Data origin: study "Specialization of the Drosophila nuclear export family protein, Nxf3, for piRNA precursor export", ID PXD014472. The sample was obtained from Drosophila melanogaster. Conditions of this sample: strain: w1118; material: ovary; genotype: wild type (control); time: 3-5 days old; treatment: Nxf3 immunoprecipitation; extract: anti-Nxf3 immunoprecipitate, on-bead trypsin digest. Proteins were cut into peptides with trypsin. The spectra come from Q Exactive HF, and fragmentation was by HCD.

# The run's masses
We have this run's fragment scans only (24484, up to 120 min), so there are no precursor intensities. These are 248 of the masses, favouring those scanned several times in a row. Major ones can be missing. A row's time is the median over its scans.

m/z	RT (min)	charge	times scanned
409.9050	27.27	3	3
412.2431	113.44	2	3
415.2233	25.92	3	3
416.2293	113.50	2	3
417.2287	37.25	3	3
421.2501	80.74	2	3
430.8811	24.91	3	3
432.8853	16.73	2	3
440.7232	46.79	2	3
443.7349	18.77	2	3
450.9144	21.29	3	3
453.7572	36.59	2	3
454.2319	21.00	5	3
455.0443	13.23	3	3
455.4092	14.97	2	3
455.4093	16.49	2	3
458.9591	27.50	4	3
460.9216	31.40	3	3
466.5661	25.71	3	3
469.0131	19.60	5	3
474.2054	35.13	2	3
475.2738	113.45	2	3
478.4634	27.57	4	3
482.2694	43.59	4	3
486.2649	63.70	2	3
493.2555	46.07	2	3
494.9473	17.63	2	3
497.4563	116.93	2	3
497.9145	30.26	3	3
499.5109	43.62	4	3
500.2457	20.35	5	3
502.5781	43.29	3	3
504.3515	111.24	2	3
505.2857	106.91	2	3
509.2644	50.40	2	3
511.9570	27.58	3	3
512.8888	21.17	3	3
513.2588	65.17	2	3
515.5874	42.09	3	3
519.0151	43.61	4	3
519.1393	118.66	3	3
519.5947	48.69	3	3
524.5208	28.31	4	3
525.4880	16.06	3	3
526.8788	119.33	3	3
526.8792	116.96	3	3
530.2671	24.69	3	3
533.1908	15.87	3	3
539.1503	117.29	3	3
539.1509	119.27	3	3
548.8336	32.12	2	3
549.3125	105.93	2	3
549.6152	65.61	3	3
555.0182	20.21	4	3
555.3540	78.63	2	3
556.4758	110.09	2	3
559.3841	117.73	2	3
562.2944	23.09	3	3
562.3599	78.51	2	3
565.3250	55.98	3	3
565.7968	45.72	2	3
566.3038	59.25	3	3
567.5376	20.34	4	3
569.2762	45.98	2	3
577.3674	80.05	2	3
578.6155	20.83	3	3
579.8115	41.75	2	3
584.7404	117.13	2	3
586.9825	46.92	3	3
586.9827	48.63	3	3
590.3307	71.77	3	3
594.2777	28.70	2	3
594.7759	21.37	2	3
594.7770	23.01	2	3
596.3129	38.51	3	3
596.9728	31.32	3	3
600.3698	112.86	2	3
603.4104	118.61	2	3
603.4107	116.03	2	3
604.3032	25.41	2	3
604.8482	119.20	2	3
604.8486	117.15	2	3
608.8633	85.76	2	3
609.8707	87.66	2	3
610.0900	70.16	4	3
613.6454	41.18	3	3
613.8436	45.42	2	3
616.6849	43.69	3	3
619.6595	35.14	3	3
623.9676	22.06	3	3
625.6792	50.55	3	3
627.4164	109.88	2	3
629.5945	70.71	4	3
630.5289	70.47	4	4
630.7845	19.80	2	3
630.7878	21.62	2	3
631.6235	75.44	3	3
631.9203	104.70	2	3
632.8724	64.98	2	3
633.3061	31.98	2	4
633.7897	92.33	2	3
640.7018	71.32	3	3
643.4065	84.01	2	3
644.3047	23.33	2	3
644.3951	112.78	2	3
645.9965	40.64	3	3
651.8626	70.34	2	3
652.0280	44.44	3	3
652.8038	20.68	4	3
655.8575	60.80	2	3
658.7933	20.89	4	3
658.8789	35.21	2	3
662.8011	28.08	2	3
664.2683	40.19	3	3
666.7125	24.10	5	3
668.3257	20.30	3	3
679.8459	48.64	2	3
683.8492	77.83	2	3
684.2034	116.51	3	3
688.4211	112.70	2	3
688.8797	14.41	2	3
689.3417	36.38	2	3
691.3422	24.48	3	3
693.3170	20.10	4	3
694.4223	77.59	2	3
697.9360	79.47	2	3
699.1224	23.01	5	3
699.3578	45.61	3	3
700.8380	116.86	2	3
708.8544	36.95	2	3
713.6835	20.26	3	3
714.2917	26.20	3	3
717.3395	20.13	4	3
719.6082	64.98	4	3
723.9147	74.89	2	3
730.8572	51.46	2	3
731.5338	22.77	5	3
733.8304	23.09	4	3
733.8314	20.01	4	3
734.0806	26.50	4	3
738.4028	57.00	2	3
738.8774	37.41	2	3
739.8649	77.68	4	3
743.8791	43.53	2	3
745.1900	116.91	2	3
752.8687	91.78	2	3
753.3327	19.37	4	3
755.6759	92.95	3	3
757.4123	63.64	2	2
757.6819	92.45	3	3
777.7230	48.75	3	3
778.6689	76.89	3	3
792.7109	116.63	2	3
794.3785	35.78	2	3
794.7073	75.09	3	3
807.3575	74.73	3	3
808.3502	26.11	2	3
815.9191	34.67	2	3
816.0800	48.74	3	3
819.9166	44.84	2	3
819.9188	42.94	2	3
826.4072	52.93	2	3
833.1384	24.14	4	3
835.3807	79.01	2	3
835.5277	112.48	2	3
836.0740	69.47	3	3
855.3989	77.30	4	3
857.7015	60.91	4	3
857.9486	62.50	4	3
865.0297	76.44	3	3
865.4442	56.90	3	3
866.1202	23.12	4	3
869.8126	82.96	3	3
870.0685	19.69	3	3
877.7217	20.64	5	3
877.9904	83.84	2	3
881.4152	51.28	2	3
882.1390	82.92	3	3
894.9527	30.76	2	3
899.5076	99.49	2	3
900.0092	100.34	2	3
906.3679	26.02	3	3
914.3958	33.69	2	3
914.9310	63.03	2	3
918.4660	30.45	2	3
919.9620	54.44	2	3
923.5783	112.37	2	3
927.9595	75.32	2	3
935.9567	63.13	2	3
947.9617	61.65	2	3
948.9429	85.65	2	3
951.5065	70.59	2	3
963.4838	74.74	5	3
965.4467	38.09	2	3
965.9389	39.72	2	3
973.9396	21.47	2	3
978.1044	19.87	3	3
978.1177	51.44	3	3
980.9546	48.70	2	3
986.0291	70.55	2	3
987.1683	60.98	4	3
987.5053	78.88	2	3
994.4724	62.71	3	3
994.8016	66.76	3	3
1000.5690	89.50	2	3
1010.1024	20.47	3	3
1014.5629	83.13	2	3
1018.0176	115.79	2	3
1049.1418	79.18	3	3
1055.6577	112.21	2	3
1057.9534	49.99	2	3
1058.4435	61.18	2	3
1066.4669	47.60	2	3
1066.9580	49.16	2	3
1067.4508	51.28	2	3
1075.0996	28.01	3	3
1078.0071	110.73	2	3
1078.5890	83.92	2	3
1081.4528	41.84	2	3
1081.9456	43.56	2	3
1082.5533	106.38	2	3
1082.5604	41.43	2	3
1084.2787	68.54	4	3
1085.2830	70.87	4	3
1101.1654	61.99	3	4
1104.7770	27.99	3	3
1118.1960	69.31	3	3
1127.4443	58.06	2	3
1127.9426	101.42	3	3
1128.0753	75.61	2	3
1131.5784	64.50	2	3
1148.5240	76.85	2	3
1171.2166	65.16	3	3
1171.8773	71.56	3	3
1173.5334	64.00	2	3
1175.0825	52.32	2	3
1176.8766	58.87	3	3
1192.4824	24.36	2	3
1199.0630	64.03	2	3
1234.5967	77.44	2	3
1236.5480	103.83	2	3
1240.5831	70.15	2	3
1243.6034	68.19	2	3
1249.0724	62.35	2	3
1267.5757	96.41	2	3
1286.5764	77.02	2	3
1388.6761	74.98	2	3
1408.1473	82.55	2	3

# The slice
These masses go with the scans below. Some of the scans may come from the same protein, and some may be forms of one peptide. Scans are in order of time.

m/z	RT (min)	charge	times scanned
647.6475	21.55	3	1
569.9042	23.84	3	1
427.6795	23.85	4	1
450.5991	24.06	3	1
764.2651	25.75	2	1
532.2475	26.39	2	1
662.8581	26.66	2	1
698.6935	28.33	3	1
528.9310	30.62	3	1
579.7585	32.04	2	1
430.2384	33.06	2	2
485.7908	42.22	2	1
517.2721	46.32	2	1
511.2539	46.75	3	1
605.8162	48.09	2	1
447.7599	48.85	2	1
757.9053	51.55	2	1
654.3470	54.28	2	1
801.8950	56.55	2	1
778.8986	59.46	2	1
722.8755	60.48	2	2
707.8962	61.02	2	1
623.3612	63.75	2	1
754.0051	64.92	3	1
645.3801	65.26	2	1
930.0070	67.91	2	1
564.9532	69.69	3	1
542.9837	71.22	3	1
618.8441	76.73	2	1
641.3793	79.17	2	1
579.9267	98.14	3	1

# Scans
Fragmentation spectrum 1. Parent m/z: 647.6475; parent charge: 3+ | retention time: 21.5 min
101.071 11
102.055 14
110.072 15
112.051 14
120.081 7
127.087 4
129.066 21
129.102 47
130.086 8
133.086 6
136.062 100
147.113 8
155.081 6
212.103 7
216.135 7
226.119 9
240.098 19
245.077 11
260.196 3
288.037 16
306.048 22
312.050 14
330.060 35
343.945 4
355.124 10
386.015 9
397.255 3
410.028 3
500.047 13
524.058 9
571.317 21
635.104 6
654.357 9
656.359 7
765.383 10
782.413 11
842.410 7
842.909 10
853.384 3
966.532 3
Ranking:
#1 EQDEESKEALQEQHLK (strong)
From: Midasin (Dmel\CG13185, A8DYB0)
Annotated peaks: {"y1": 147.113, "y2": 260.196, "y3": 397.255, "y5": 654.357, "y6": 782.413, "y8": 966.532, "y14(2+)": 842.410, "y1-H2O": 129.102, "y1-NH3": 130.086, "y6-NH3": 765.383, "b2-H2O": 240.098, "b3-H2O": 355.124, "a1": 102.055, "immonium Q": 101.071, "immonium H": 110.072, "y14(2+) iso1": 842.909}

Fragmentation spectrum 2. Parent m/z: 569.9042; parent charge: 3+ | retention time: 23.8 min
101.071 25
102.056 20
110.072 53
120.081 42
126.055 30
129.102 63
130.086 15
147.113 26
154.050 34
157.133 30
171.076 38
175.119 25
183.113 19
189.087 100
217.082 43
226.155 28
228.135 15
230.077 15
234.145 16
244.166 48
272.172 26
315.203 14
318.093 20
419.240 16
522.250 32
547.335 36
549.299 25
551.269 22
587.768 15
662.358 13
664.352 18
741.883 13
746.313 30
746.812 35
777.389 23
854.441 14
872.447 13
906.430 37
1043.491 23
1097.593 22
Ranking:
#1 SESDDMHEDDKFPR (very strong)
From: LD29573p (Rexo5, Q9VRX7)
Annotated peaks: {"y1": 175.119, "y2": 272.172, "y3": 419.240, "y4": 547.335, "y5": 662.358, "y6": 777.389, "y7": 906.430, "y8": 1043.491, "y8(2+)": 522.250, "y9(2+)": 587.768, "y12(2+)": 746.313, "b2": 217.082, "a2": 189.087, "int. SDD": 318.093, "immonium E": 102.056, "immonium H": 110.072, "immonium F": 120.081, "y12(2+) iso1": 746.812}

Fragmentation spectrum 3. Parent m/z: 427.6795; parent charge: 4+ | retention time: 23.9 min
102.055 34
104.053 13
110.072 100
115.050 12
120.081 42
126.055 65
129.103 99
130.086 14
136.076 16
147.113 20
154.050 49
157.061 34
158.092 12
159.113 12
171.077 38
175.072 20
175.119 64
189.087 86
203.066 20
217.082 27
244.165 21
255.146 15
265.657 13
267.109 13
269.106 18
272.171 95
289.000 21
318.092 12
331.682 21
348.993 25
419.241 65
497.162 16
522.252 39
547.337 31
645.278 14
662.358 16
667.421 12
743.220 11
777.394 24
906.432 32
Same neutral mass as scan 2, at another charge and at about the same time. The peaks in common include scan 2's y1, y2, y3, y4, y5, y6, y7 and y8(2+).
Ranking:
#1 SESDDMHEDDKFPR (very strong)
From: LD29573p (Rexo5, Q9VRX7)
Annotated peaks: {"y1": 175.119, "y2": 272.171, "y3": 419.241, "y4": 547.337, "y5": 662.358, "y5(2+)": 331.682, "y6": 777.394, "y7": 906.432, "y8(2+)": 522.252, "y10(2+)": 645.278, "b2": 217.082, "y1-NH3": 158.092, "y2-NH3": 255.146, "y4-NH3(2+)": 265.657, "a2": 189.087, "int. SD-CO": 175.072, "int. SD": 203.066, "int. HE": 267.109, "int. MH": 269.106, "int. SDD": 318.092, "int. HEDD": 497.162, "immonium E": 102.055, "immonium M": 104.053, "immonium H": 110.072, "immonium F": 120.081}

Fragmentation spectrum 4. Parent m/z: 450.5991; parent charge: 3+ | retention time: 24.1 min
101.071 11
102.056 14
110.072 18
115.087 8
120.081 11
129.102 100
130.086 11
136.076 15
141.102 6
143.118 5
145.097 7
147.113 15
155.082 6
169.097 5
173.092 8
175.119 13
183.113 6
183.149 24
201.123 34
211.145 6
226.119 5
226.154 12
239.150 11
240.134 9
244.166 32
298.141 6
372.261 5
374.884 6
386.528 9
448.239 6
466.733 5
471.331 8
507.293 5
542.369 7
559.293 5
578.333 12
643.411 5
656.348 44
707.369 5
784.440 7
Ranking:
#1 [-17.0265]-QGLKPAETAVKPK (very strong)
From: rRNA-processing protein UTP23 homolog (Dmel\CG17652, Q9VQ40)
Annotated peaks: {"y1": 147.113, "y2": 244.166, "y3": 372.261, "y4": 471.331, "y5": 542.369, "y6": 643.411, "b5": 507.293, "b6": 578.333, "b7": 707.369, "y1-H2O": 129.102, "y1-NH3": 130.086, "y2-H2O": 226.154, "int. PAE": 298.141, "immonium Q": 101.071, "immonium E": 102.056}

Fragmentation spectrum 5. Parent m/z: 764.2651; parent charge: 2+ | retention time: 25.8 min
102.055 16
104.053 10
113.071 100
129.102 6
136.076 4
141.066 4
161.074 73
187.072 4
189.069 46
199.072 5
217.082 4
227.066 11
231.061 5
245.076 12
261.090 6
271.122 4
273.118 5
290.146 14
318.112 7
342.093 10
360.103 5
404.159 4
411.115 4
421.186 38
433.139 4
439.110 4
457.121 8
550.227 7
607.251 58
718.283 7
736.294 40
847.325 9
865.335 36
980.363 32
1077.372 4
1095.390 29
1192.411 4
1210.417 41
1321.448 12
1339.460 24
Ranking:
#1 GMEDDDEEGEMRD (very strong)
From: Small nuclear ribonucleoprotein F (SmF, Q24297)
Annotated peaks: {"y2": 290.146, "y3": 421.186, "y4": 550.227, "y5": 607.251, "y6": 736.294, "y7": 865.335, "y8": 980.363, "y9": 1095.390, "y10": 1210.417, "y11": 1339.460, "b2": 189.069, "b3": 318.112, "b4": 433.139, "y2-NH3": 273.118, "y3-NH3": 404.159, "y6-H2O": 718.283, "y7-H2O": 847.325, "y9-H2O": 1077.372, "y10-H2O": 1192.411, "y11-H2O": 1321.448, "a2": 161.074, "int. EG": 187.072, "int. ED-CO": 217.082, "int. ED-H2O": 227.066, "int. DD": 231.061, "int. ED": 245.076, "int. ME": 261.090, "int. EDD-H2O": 342.093, "int. EDD": 360.103, "immonium E": 102.055, "immonium M": 104.053}

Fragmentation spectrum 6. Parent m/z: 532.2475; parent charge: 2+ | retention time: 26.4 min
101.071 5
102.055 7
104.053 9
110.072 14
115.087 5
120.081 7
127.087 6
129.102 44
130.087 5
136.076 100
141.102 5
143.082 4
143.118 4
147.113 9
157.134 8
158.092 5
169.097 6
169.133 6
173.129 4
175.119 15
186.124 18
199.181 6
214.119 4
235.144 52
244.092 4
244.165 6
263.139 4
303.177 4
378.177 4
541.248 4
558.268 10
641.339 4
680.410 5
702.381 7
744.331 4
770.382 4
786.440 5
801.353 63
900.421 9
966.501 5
Ranking:
#1 YVGGEYGYR (very strong)
From: Chorion protein b at 7F, isoform A (Cp7Fb, Q9W3E8)
Annotated peaks: {"y1": 175.119, "y4": 558.268, "y6": 744.331, "y7": 801.353, "y8": 900.421, "b2": 263.139, "y1-NH3": 158.092, "y3-NH3": 378.177, "a2": 235.144, "int. VGG": 214.119, "int. GGE": 244.092, "immonium E": 102.055, "immonium Y": 136.076}

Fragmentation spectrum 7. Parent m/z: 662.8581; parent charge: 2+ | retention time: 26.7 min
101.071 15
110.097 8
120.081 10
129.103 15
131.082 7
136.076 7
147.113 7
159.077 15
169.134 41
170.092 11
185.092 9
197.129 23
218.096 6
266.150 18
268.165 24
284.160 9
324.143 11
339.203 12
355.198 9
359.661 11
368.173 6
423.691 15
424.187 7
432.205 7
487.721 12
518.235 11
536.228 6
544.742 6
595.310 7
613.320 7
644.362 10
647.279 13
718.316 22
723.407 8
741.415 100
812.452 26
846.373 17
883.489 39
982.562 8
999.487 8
Ranking:
#1 SASPVAAPPATVEK (very strong)
From: Histone H1 (His1, P02255)
Annotated peaks: {"y1": 147.113, "y6": 644.362, "y7": 741.415, "y8": 812.452, "y9": 883.489, "y10": 982.562, "b2": 159.077, "y1-H2O": 129.103, "y7-H2O": 723.407, "a2": 131.082, "int. APP": 266.150, "int. PVA": 268.165, "int. SPV": 284.160, "int. PVAA": 339.203, "int. ASPV": 355.198, "int. PPATVE": 595.310}

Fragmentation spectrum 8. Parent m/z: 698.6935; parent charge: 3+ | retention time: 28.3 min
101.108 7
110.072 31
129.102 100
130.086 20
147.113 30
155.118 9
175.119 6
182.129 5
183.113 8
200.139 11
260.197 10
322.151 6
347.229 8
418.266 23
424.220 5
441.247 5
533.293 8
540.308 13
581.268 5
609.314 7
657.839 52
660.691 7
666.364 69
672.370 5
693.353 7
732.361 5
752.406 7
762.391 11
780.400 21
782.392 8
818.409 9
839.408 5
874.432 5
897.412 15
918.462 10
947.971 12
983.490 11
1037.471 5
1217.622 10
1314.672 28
Ranking:
#1 KASATPSHPPTQQMVDASIK (very strong)
From: Histone H1 (His1, P02255)
Annotated peaks: {"y1": 147.113, "y2": 260.197, "y3": 347.229, "y4": 418.266, "y5": 533.293, "y11": 1217.622, "y11(2+)": 609.314, "y12": 1314.672, "y12(2+)": 657.839, "y15(2+)": 818.409, "y18(2+)": 947.971, "y19(2+)": 983.490, "b2": 200.139, "b8": 780.400, "b17(2+)": 874.432, "y1-H2O": 129.102, "y1-NH3": 130.086, "b2-H2O": 182.129, "b2-NH3": 183.113, "b5-H2O": 441.247, "b8-H2O": 762.391, "a1": 101.108, "a8": 752.406, "int. PSH": 322.151, "int. PPTQ": 424.220, "immonium H": 110.072}

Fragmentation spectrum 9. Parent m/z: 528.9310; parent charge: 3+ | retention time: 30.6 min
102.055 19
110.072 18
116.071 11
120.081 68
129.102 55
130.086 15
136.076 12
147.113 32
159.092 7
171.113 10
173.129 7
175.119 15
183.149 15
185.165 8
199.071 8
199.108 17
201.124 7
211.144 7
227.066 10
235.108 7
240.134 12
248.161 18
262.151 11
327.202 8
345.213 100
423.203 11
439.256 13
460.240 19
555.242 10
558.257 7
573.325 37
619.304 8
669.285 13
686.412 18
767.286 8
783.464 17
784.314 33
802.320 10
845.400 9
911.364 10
Ranking:
#1 EDEKANDPLLDPTK (very strong)
From: Eukaryotic translation initiation factor 3 subunit G-1 (eIF3g1, Q9W4X7)
Annotated peaks: {"y1": 147.113, "y2": 248.161, "y3": 345.213, "y4": 460.240, "y5": 573.325, "y6": 686.412, "y7": 783.464, "b7": 802.320, "y1-H2O": 129.102, "y1-NH3": 130.086, "y2-NH3(2+)": 116.071, "y3-H2O": 327.202, "b2-H2O": 227.066, "b5-H2O": 555.242, "b6-H2O": 669.285, "b7-H2O": 784.314, "a1": 102.055, "int. PT-CO": 171.113, "int. PL-CO": 183.149, "int. PT": 199.108, "int. PL": 211.144, "int. DPLL": 439.256}

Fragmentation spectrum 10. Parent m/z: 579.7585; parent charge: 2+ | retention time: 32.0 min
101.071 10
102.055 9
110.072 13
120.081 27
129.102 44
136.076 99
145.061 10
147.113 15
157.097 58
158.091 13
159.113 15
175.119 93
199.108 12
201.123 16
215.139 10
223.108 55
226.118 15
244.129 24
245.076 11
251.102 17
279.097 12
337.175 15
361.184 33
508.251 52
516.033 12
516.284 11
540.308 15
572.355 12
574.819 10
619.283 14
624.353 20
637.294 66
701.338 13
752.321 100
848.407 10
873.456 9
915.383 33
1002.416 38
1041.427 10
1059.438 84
Ranking:
#1 VGSYDEFADR (very strong)
From: 1,4-alpha-glucan branching enzyme (AGBE-RA, U3NIM6)
Annotated peaks: {"y1": 175.119, "y3": 361.184, "y4": 508.251, "y5": 637.294, "y6": 752.321, "y7": 915.383, "y8": 1002.416, "y9": 1059.438, "b2": 157.097, "b3": 244.129, "y1-NH3": 158.091, "y5-H2O": 619.283, "y9-H2O": 1041.427, "b3-H2O": 226.118, "a2": 129.102, "int. GS": 145.061, "int. SY-CO": 223.108, "int. DE": 245.076, "int. SY": 251.102, "int. YD": 279.097, "immonium E": 102.055, "immonium F": 120.081, "immonium Y": 136.076}

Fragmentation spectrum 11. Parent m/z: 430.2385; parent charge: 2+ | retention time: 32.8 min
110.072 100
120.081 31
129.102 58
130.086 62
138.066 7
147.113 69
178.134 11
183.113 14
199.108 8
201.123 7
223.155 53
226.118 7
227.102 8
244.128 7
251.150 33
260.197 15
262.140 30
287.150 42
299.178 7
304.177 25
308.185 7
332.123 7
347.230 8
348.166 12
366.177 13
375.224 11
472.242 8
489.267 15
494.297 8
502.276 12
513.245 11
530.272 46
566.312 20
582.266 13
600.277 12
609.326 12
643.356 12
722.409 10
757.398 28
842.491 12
Ranking:
#1 HIDFSLK (very strong)
From: Small ribosomal subunit protein uS4 (RpS9, P55935)
Annotated peaks: {"y1": 147.113, "y2": 260.197, "y3": 347.230, "y4": 494.297, "y5": 609.326, "y6": 722.409, "b2": 251.150, "b3": 366.177, "b4": 513.245, "b5": 600.277, "y1-H2O": 129.102, "y1-NH3": 130.086, "b3-H2O": 348.166, "b5-H2O": 582.266, "a2": 223.155, "int. SL-H2O": 183.113, "int. SL": 201.123, "immonium H": 110.072, "immonium F": 120.081}

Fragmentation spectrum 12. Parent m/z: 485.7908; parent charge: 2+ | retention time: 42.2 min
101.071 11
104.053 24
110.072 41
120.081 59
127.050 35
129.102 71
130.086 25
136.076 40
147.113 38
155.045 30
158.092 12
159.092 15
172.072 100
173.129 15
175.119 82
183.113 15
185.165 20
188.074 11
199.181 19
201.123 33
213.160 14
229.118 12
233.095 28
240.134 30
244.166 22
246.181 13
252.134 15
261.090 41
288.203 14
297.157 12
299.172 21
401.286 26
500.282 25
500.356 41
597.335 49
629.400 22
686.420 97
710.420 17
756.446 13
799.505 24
Ranking:
#1 GNLGEVLIR (very strong)
From: Small nuclear ribonucleoprotein F (SmF, Q24297)
Annotated peaks: {"y1": 175.119, "y2": 288.203, "y3": 401.286, "y4": 500.356, "y5": 629.400, "y6": 686.420, "y7": 799.505, "b2": 172.072, "y1-NH3": 158.092, "b2-NH3": 155.045}

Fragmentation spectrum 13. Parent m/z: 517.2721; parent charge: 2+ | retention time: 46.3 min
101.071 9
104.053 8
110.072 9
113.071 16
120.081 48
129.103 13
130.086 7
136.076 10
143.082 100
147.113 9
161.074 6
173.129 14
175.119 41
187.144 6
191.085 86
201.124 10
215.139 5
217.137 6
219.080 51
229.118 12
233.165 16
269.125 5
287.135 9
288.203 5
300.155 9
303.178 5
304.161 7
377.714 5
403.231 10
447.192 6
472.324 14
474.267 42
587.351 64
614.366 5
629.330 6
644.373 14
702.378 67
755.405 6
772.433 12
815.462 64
Ranking:
#1 SMLDIAVER (very strong)
From: 18S rRNA (guanine-N(7))-methyltransferase (Dmel\CG10903, Q9VHW6)
Annotated peaks: {"y1": 175.119, "y2": 304.161, "y3": 403.231, "y4": 474.267, "y5": 587.351, "y6": 702.378, "y7": 815.462, "b2": 219.080, "b4": 447.192, "y2-NH3": 287.135, "a2": 191.085, "int. LD-CO": 201.124, "int. LD": 229.118, "int. DIA": 300.155, "immonium M": 104.053}

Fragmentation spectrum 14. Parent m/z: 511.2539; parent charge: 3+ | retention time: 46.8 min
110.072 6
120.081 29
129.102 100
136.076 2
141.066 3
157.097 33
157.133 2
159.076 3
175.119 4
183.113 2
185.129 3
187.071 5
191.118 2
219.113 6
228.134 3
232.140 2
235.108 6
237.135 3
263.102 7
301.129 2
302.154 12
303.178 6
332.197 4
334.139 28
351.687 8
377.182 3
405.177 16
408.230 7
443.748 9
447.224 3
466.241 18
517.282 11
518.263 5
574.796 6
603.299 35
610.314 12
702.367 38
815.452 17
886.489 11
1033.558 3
Ranking: no reliable match

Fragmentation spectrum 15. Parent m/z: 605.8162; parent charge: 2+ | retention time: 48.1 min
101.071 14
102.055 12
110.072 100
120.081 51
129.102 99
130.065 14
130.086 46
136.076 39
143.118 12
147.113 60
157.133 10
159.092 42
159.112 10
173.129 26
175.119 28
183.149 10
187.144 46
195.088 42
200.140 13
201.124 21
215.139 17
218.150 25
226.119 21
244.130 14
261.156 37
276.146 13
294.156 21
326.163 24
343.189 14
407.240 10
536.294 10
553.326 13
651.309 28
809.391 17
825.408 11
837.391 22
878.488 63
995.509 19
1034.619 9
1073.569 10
Ranking:
#1 HGVLEDWLNK (very strong)
From: 1,4-alpha-glucan branching enzyme (AGBE-RA, U3NIM6)
Annotated peaks: {"y1": 147.113, "y2": 261.156, "y9": 1073.569, "b2": 195.088, "b3": 294.156, "b4": 407.240, "b6": 651.309, "b6(2+)": 326.163, "b7": 837.391, "y1-H2O": 129.102, "y1-NH3": 130.086, "y2-NH3": 244.130, "b3-H2O": 276.146, "a7": 809.391, "immonium E": 102.055, "immonium H": 110.072, "immonium W": 159.092}

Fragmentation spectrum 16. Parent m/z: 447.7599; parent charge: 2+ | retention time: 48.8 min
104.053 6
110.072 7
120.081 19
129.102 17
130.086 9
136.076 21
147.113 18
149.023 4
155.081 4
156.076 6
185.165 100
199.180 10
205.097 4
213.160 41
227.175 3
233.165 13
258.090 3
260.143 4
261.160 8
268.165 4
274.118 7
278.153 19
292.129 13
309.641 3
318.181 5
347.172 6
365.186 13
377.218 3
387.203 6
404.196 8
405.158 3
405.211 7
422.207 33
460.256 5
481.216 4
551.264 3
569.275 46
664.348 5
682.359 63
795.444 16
Ranking:
#1 VIIEQHR (very weak)
#2 VLYERSK (very weak)
From: Histone acetyltransferase Tip60 (Tip60, Q960X4), if the peptide is right
Annotated peaks under the best match: {"y4": 569.275, "y5": 682.359, "y6": 795.444, "b2": 213.160, "y4-H2O": 551.264, "y5-H2O": 664.348, "a2": 185.165, "int. II-CO": 199.180, "int. II": 227.175, "immonium H": 110.072}

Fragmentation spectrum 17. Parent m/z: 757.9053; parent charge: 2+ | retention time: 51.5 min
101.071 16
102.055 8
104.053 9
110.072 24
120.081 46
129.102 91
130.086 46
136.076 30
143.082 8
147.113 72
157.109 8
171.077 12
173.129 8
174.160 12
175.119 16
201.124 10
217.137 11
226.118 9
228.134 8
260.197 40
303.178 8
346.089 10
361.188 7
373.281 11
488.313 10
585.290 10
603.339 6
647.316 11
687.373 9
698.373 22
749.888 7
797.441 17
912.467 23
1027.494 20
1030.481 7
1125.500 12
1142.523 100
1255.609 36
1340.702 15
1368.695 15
Ranking:
#1 RQWNLVDDDLLK (very strong)
From: 1,4-alpha-glucan branching enzyme (AGBE-RA, U3NIM6)
Annotated peaks: {"y1": 147.113, "y2": 260.197, "y3": 373.281, "y4": 488.313, "y5": 603.339, "b4": 585.290, "b5": 698.373, "b6": 797.441, "b7": 912.467, "b8": 1027.494, "b9": 1142.523, "b10": 1255.609, "b11": 1368.695, "y1-H2O": 129.102, "y1-NH3": 130.086, "b9-NH3": 1125.500, "a11": 1340.702, "int. NL": 228.134, "int. DDD": 346.089, "immonium Q": 101.071}

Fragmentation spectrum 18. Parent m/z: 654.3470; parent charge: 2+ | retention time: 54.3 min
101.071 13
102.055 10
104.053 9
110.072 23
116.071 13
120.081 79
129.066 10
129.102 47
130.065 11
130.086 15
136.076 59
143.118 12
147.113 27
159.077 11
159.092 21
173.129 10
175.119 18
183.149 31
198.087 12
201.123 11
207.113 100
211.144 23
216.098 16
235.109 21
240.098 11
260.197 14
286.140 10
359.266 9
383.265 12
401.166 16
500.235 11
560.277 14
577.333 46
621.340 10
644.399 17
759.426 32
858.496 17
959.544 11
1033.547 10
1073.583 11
Ranking:
#1 SFNTVDGLDVLK (very strong)
From: ATP-dependent RNA helicase DHX33 (ath, Q9VL25)
Annotated peaks: {"y1": 147.113, "y2": 260.197, "y3": 359.266, "y6": 644.399, "y7": 759.426, "y8": 858.496, "y9": 959.544, "y10": 1073.583, "b2": 235.109, "y1-H2O": 129.102, "y1-NH3": 130.086, "a2": 207.113, "int. TV-CO": 173.129, "int. NT-H2O": 198.087, "int. TV": 201.123, "int. NT": 216.098, "int. DGL": 286.140, "int. DGLD": 401.166, "immonium F": 120.081}

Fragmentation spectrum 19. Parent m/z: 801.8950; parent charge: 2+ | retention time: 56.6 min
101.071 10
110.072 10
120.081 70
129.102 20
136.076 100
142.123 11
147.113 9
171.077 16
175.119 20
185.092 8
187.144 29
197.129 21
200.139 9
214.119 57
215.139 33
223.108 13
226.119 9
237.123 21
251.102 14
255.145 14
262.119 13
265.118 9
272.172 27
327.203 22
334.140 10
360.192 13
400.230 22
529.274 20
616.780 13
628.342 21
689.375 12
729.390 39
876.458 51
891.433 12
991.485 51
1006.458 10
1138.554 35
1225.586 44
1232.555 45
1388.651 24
Ranking:
#1 ITYSFDFTVEQPR (very strong)
From: Chorion protein b at 7F, isoform A (Cp7Fb, Q9W3E8)
Annotated peaks: {"y1": 175.119, "y2": 272.172, "y3": 400.230, "y4": 529.274, "y5": 628.342, "y6": 729.390, "y7": 876.458, "y8": 991.485, "y9": 1138.554, "y10": 1225.586, "y11": 1388.651, "b2": 215.139, "y2-NH3": 255.145, "b2-H2O": 197.129, "b3-H2O": 360.192, "a2": 187.144, "int. YS-CO": 223.108, "int. QP": 226.119, "int. TY-CO": 237.123, "int. YS": 251.102, "int. TY": 265.118, "immonium Q": 101.071, "immonium F": 120.081, "immonium Y": 136.076}

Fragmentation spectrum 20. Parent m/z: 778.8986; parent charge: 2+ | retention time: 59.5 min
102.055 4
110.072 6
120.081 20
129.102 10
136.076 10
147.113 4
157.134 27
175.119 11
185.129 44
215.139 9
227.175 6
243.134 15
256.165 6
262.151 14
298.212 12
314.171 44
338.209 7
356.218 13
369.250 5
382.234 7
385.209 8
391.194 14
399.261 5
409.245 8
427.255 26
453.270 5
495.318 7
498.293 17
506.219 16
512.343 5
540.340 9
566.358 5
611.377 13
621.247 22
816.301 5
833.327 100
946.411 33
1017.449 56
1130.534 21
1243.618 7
Ranking:
#1 ALELLALPDDDESR (very strong)
From: 18S rRNA (guanine-N(7))-methyltransferase (Dmel\CG10903, Q9VHW6)
Annotated peaks: {"y1": 175.119, "y2": 262.151, "y3": 391.194, "y4": 506.219, "y5": 621.247, "y7": 833.327, "y8": 946.411, "y9": 1017.449, "y10": 1130.534, "y11": 1243.618, "b2": 185.129, "b3": 314.171, "b4": 427.255, "b5": 540.340, "b6": 611.377, "y7-NH3": 816.301, "b4-H2O": 409.245, "a2": 157.134, "a4": 399.261, "a5": 512.343, "int. LE-CO": 215.139, "int. LL": 227.175, "int. LE": 243.134, "int. LLA": 298.212, "int. LEL-H2O": 338.209, "int. LEL": 356.218, "immonium E": 102.055}

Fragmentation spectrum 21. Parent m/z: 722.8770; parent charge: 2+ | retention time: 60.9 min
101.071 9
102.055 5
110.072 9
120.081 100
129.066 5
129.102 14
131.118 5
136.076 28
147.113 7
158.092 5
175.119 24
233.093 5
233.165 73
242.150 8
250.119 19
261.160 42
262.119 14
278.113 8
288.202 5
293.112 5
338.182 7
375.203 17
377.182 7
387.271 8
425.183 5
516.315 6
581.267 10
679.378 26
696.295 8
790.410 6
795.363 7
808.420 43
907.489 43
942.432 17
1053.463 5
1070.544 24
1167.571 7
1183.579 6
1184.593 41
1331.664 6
Ranking:
#1 LFNYVEYEVLR (very strong)
From: 1,4-alpha-glucan branching enzyme (AGBE-RA, U3NIM6)
Annotated peaks: {"y1": 175.119, "y2": 288.202, "y3": 387.271, "y4": 516.315, "y5": 679.378, "y6": 808.420, "y7": 907.489, "y8": 1070.544, "y9": 1184.593, "y10": 1331.664, "b2": 261.160, "b3": 375.203, "y1-NH3": 158.092, "y6-H2O": 790.410, "y9-NH3": 1167.571, "a2": 233.165, "int. NY-CO": 250.119, "int. FN": 262.119, "int. NY": 278.113, "int. EY": 293.112, "int. NYV": 377.182, "int. FNY": 425.183, "immonium E": 102.055, "immonium F": 120.081, "immonium Y": 136.076}

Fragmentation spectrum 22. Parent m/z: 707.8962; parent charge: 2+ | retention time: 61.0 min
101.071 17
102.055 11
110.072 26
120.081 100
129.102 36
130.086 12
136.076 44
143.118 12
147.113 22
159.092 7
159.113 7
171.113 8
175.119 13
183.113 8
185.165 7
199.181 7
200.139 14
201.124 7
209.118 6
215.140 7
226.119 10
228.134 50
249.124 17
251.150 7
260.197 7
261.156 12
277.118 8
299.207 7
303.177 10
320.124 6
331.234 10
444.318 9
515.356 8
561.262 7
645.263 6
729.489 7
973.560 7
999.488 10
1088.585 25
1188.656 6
Ranking:
#1 GGLVDDETLALALK (very strong)
From: C-terminal-binding protein (CtBP, O46036)
Annotated peaks: {"y1": 147.113, "y2": 260.197, "y3": 331.234, "y4": 444.318, "y5": 515.356, "y7": 729.489, "y9": 973.560, "y10": 1088.585, "b3": 228.134, "y1-H2O": 129.102, "y1-NH3": 130.086, "a3": 200.139, "immonium E": 102.055}

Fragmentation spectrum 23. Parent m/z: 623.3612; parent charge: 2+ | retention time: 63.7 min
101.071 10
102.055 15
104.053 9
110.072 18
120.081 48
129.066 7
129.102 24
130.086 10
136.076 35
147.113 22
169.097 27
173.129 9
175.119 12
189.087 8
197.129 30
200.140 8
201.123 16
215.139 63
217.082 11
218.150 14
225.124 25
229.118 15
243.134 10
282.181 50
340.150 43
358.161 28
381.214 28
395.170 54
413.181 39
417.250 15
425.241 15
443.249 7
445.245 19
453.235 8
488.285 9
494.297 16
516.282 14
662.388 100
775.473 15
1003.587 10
Ranking:
#1 ELDLIPALYAK (very strong)
From: Jak pathway signal transduction adaptor molecule (Stam, Q9XTL2)
Annotated peaks: {"y1": 147.113, "y2": 218.150, "y3": 381.214, "y4": 494.297, "y6": 662.388, "y7": 775.473, "y9": 1003.587, "b2": 243.134, "b3": 358.161, "y1-H2O": 129.102, "y1-NH3": 130.086, "y2-H2O": 200.140, "y2-NH3": 201.123, "b2-H2O": 225.124, "b3-H2O": 340.150, "b4-H2O": 453.235, "a1": 102.055, "a2": 215.139, "int. PA": 169.097, "int. LD": 229.118, "int. IPA": 282.181, "int. PALY": 445.245, "int. PALYA": 516.282, "immonium Y": 136.076}

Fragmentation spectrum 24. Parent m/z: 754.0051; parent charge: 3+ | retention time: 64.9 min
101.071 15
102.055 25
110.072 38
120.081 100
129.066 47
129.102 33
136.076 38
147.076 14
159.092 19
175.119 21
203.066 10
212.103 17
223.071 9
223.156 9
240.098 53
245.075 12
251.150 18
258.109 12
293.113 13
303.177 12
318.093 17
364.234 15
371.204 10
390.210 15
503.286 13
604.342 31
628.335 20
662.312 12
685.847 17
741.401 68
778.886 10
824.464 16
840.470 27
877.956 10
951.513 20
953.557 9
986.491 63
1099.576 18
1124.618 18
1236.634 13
Ranking:
#1 EQSDDEWDMGNLVHTLTNR (very strong)
From: 1,4-alpha-glucan branching enzyme (AGBE-RA, U3NIM6)
Annotated peaks: {"y1": 175.119, "y3": 390.210, "y5": 604.342, "y6": 741.401, "y6(2+)": 371.204, "y7": 840.470, "y8": 953.557, "y10": 1124.618, "y11(2+)": 628.335, "y12(2+)": 685.847, "y13(2+)": 778.886, "b2": 258.109, "b2-H2O": 240.098, "a1": 102.055, "int. SD": 203.066, "int. DE": 245.075, "int. SDD": 318.093, "immonium Q": 101.071, "immonium H": 110.072, "immonium W": 159.092}

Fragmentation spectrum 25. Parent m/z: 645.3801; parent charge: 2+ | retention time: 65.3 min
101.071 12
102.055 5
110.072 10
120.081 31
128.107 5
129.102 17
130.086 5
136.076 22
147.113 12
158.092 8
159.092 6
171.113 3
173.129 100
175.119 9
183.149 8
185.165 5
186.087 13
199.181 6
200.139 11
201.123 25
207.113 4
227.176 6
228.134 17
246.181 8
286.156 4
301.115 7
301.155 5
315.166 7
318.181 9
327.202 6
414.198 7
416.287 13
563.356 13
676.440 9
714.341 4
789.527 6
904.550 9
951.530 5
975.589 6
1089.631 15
Ranking:
#1 TVNADLLFGIVK (very strong)
From: ATP-dependent RNA helicase DHX33 (ath, Q9VL25)
Annotated peaks: {"y1": 147.113, "y2": 246.181, "y4": 416.287, "y5": 563.356, "y6": 676.440, "y7": 789.527, "y8": 904.550, "y9": 975.589, "y10": 1089.631, "b2": 201.123, "b3": 315.166, "y1-H2O": 129.102, "y1-NH3": 130.086, "a2": 173.129, "int. NA-CO": 158.092, "int. GI": 171.113, "int. NA": 186.087, "int. LL-CO": 199.181, "int. LL": 227.176, "int. NAD": 301.115, "int. LFG": 318.181, "int. NADL": 414.198, "immonium F": 120.081}

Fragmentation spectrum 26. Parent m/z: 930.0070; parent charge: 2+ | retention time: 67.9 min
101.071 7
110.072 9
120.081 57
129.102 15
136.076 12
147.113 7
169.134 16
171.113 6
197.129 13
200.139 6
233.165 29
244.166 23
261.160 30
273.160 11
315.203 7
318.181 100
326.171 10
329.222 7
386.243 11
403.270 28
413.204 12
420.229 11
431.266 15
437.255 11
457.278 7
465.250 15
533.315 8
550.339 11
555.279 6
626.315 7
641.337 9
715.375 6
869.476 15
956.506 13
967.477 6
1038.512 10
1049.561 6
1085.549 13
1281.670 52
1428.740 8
Ranking:
#1 LFGLFPVESPESVAAAPK (very strong)
From: Chorion protein b at 7F, isoform A (Cp7Fb, Q9W3E8)
Annotated peaks: {"y1": 147.113, "y2": 244.166, "y3": 315.203, "y4": 386.243, "y5": 457.278, "y9": 869.476, "y10": 956.506, "y11": 1085.549, "y13": 1281.670, "y13(2+)": 641.337, "y14": 1428.740, "b2": 261.160, "b3": 318.181, "b4": 431.266, "y1-H2O": 129.102, "a2": 233.165, "a4": 403.270, "int. PV-CO": 169.134, "int. GL": 171.113, "int. PV": 197.129, "int. PVE": 326.171, "int. PVES": 413.204, "int. FGLF": 465.250, "int. PESVAA": 555.279, "immonium F": 120.081}

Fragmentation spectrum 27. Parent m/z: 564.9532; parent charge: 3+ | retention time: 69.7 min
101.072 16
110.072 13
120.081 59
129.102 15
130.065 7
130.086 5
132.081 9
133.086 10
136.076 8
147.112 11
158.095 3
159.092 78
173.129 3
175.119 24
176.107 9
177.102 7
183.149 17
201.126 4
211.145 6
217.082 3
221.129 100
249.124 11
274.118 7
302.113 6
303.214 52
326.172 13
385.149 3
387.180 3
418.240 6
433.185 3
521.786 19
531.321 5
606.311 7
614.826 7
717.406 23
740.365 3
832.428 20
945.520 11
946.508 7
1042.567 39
Ranking:
#1 TFTDWPLDWLDKR (very strong)
From: Death-associated inhibitor of apoptosis 1 (Diap1, Q24306)
Annotated peaks: {"y1": 175.119, "y2": 303.214, "y3": 418.240, "y4": 531.321, "y5": 717.406, "y6": 832.428, "y7": 945.520, "y8": 1042.567, "y8(2+)": 521.786, "y9(2+)": 614.826, "b2": 249.124, "y1-NH3": 158.095, "y9-NH3(2+)": 606.311, "a2": 221.129, "int. PL-CO": 183.149, "int. PL": 211.145, "int. TD": 217.082, "int. DW-CO": 274.118, "int. DW": 302.113, "int. PLD": 326.172, "int. PLDWLD": 740.365, "immonium F": 120.081, "immonium W": 159.092}

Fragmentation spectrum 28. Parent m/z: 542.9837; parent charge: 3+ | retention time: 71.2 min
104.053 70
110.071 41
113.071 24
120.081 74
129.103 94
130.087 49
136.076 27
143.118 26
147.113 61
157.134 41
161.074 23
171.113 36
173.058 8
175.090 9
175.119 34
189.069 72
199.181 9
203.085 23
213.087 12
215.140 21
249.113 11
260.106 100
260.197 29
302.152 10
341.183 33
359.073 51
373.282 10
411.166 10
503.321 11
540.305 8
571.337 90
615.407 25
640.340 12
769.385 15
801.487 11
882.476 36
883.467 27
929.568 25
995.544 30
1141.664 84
Ranking:
#1 LGMAIPDKWIELLK (very strong)
From: 1,4-alpha-glucan branching enzyme (AGBE-RA, U3NIM6)
Annotated peaks: {"y1": 147.113, "y2": 260.197, "y3": 373.282, "y5": 615.407, "y6": 801.487, "y9": 1141.664, "y9(2+)": 571.337, "b2": 171.113, "b3": 302.152, "y1-H2O": 129.103, "y1-NH3": 130.087, "a2": 143.118, "int. GMA": 260.106, "int. PDK": 341.183, "int. PDKWIE": 769.385, "immonium M": 104.053}

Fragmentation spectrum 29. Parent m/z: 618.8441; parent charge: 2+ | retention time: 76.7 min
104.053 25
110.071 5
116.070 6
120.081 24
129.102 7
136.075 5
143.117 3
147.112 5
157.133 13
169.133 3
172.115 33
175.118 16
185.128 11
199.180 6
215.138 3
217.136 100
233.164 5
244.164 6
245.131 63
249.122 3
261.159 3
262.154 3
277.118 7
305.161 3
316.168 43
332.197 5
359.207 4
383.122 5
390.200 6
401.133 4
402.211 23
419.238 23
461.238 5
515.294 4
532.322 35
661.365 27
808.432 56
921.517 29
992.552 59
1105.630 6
Ranking:
#1 MLALFELPFR (very strong)
From: Adipocyte plasma membrane-associated protein Hemomucin (Hmu, Q9VB46)
Annotated peaks: {"y1": 175.118, "y3": 419.238, "y4": 532.322, "y5": 661.365, "y6": 808.432, "y7": 921.517, "y8": 992.552, "y9": 1105.630, "b2": 245.131, "b3": 316.168, "y2-NH3": 305.161, "y3-NH3": 402.211, "y4-NH3": 515.294, "a2": 217.136, "int. LA-CO": 157.133, "int. LA": 185.128, "int. LF-CO": 233.164, "int. FE-CO": 249.122, "int. LF": 261.159, "int. FE": 277.118, "int. ALF": 332.197, "int. LFE": 390.200, "int. ALFE": 461.238, "immonium M": 104.053, "immonium F": 120.081}

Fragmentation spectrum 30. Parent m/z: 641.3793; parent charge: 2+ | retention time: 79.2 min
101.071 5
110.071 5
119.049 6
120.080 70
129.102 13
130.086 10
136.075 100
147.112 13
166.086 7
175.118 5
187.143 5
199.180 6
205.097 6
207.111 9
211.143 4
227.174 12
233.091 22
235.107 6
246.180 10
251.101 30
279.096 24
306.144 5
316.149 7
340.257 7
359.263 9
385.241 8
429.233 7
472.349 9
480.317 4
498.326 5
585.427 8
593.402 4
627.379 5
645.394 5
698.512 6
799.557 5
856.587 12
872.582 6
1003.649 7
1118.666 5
Ranking:
#1 YDFGTLLLLVK (very strong)
From: Protein BCCIP homolog (CG9286, Q9VFR0)
Annotated peaks: {"y1": 147.112, "y2": 246.180, "y3": 359.263, "y4": 472.349, "y5": 585.427, "y6": 698.512, "y7": 799.557, "y8": 856.587, "y9": 1003.649, "y10": 1118.666, "b2": 279.096, "y1-H2O": 129.102, "y1-NH3": 130.086, "a2": 251.101, "int. LL-CO": 199.180, "int. FG": 205.097, "int. LL": 227.174, "int. FGT": 306.144, "int. LLL": 340.257, "int. GTLL": 385.241, "immonium F": 120.080, "immonium Y": 136.075}

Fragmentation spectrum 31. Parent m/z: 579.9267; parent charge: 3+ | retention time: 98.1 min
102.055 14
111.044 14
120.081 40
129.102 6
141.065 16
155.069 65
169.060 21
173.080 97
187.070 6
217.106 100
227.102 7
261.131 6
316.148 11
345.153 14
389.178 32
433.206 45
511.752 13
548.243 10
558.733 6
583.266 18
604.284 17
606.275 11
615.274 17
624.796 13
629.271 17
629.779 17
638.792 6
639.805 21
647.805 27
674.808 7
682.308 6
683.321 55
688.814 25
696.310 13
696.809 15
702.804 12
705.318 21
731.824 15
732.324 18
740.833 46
Ranking: unknown

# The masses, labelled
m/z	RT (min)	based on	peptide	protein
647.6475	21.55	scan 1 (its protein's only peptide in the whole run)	EQDEESKEALQEQHLK	Midasin (A8DYB0) (rests on one peptide)
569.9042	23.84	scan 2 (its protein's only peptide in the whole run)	SESDDMHEDDKFPR	Rexo5 (rests on one peptide)
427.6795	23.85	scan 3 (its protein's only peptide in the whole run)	SESDDMHEDDKFPR	Rexo5 (rests on one peptide)
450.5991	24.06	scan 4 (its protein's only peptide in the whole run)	[-17.0265]-QGLKPAETAVKPK	rRNA-processing protein UTP23 homolog (Q9VQ40) (rests on one peptide)
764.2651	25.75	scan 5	GMEDDDEEGEMRD	SmF
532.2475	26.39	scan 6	YVGGEYGYR	Cp7Fb
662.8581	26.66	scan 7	SASPVAAPPATVEK	His1
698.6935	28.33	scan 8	KASATPSHPPTQQMVDASIK	His1
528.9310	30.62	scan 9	EDEKANDPLLDPTK	eIF3g1
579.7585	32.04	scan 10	VGSYDEFADR	AGBE-RA
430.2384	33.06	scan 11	HIDFSLK	RpS9
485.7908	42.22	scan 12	GNLGEVLIR	SmF
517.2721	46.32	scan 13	SMLDIAVER	18S rRNA (guanine-N(7))-methyltransferase (Q9VHW6)
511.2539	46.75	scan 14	no label	-
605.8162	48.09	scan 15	HGVLEDWLNK	AGBE-RA
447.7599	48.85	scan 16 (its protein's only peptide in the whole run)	VIIEQHR (only a guess)	Tip60, if the peptide is right (rests on one peptide)
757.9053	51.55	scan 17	RQWNLVDDDLLK	AGBE-RA
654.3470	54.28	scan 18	SFNTVDGLDVLK	ath
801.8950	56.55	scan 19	ITYSFDFTVEQPR	Cp7Fb
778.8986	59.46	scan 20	ALELLALPDDDESR	18S rRNA (guanine-N(7))-methyltransferase (Q9VHW6)
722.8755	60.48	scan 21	LFNYVEYEVLR	AGBE-RA
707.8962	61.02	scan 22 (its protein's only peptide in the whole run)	GGLVDDETLALALK	CtBP (rests on one peptide)
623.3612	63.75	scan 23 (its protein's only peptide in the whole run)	ELDLIPALYAK	Stam (rests on one peptide)
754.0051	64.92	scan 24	EQSDDEWDMGNLVHTLTNR	AGBE-RA
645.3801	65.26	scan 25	TVNADLLFGIVK	ath
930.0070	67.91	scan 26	LFGLFPVESPESVAAAPK	Cp7Fb
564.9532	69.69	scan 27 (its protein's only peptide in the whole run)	TFTDWPLDWLDKR	Diap1 (rests on one peptide)
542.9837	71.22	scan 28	LGMAIPDKWIELLK	AGBE-RA
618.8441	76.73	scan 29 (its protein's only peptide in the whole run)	MLALFELPFR	Hmu (rests on one peptide)
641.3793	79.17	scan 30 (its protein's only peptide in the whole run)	YDFGTLLLLVK	CG9286 (rests on one peptide)
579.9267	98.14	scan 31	no label	-

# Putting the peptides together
- Scans 5 and 12: 2 peptides of Small nuclear ribonucleoprotein F (SmF, Q24297). These scans cover residues 59-67 and 76-88 of its 88 residues.
- Scans 6, 19 and 26: 3 peptides of Chorion protein b at 7F, isoform A (Cp7Fb, Q9W3E8). These scans cover residues 54-62, 73-85 and 191-208 of its 500 residues.
- Scans 7 and 8: 2 peptides of Histone H1 (His1, P02255). These scans cover residues 9-22 and 39-58 of its 256 residues.
- Scans 10, 15, 17, 21, 24 and 28: 6 peptides of 1,4-alpha-glucan branching enzyme (AGBE-RA, U3NIM6). These scans cover residues 67-76, 237-246, 350-360, 459-491 and 589-600 of its 724 residues.
- Scans 13 and 20: 2 peptides of 18S rRNA (guanine-N(7))-methyltransferase (Dmel\CG10903, Q9VHW6). These scans cover residues 40-53 and 84-92 of its 276 residues.
- Scans 18 and 25: 2 peptides of ATP-dependent RNA helicase DHX33 (ath, Q9VL25). These scans cover residues 194-205 and 372-383 of its 694 residues.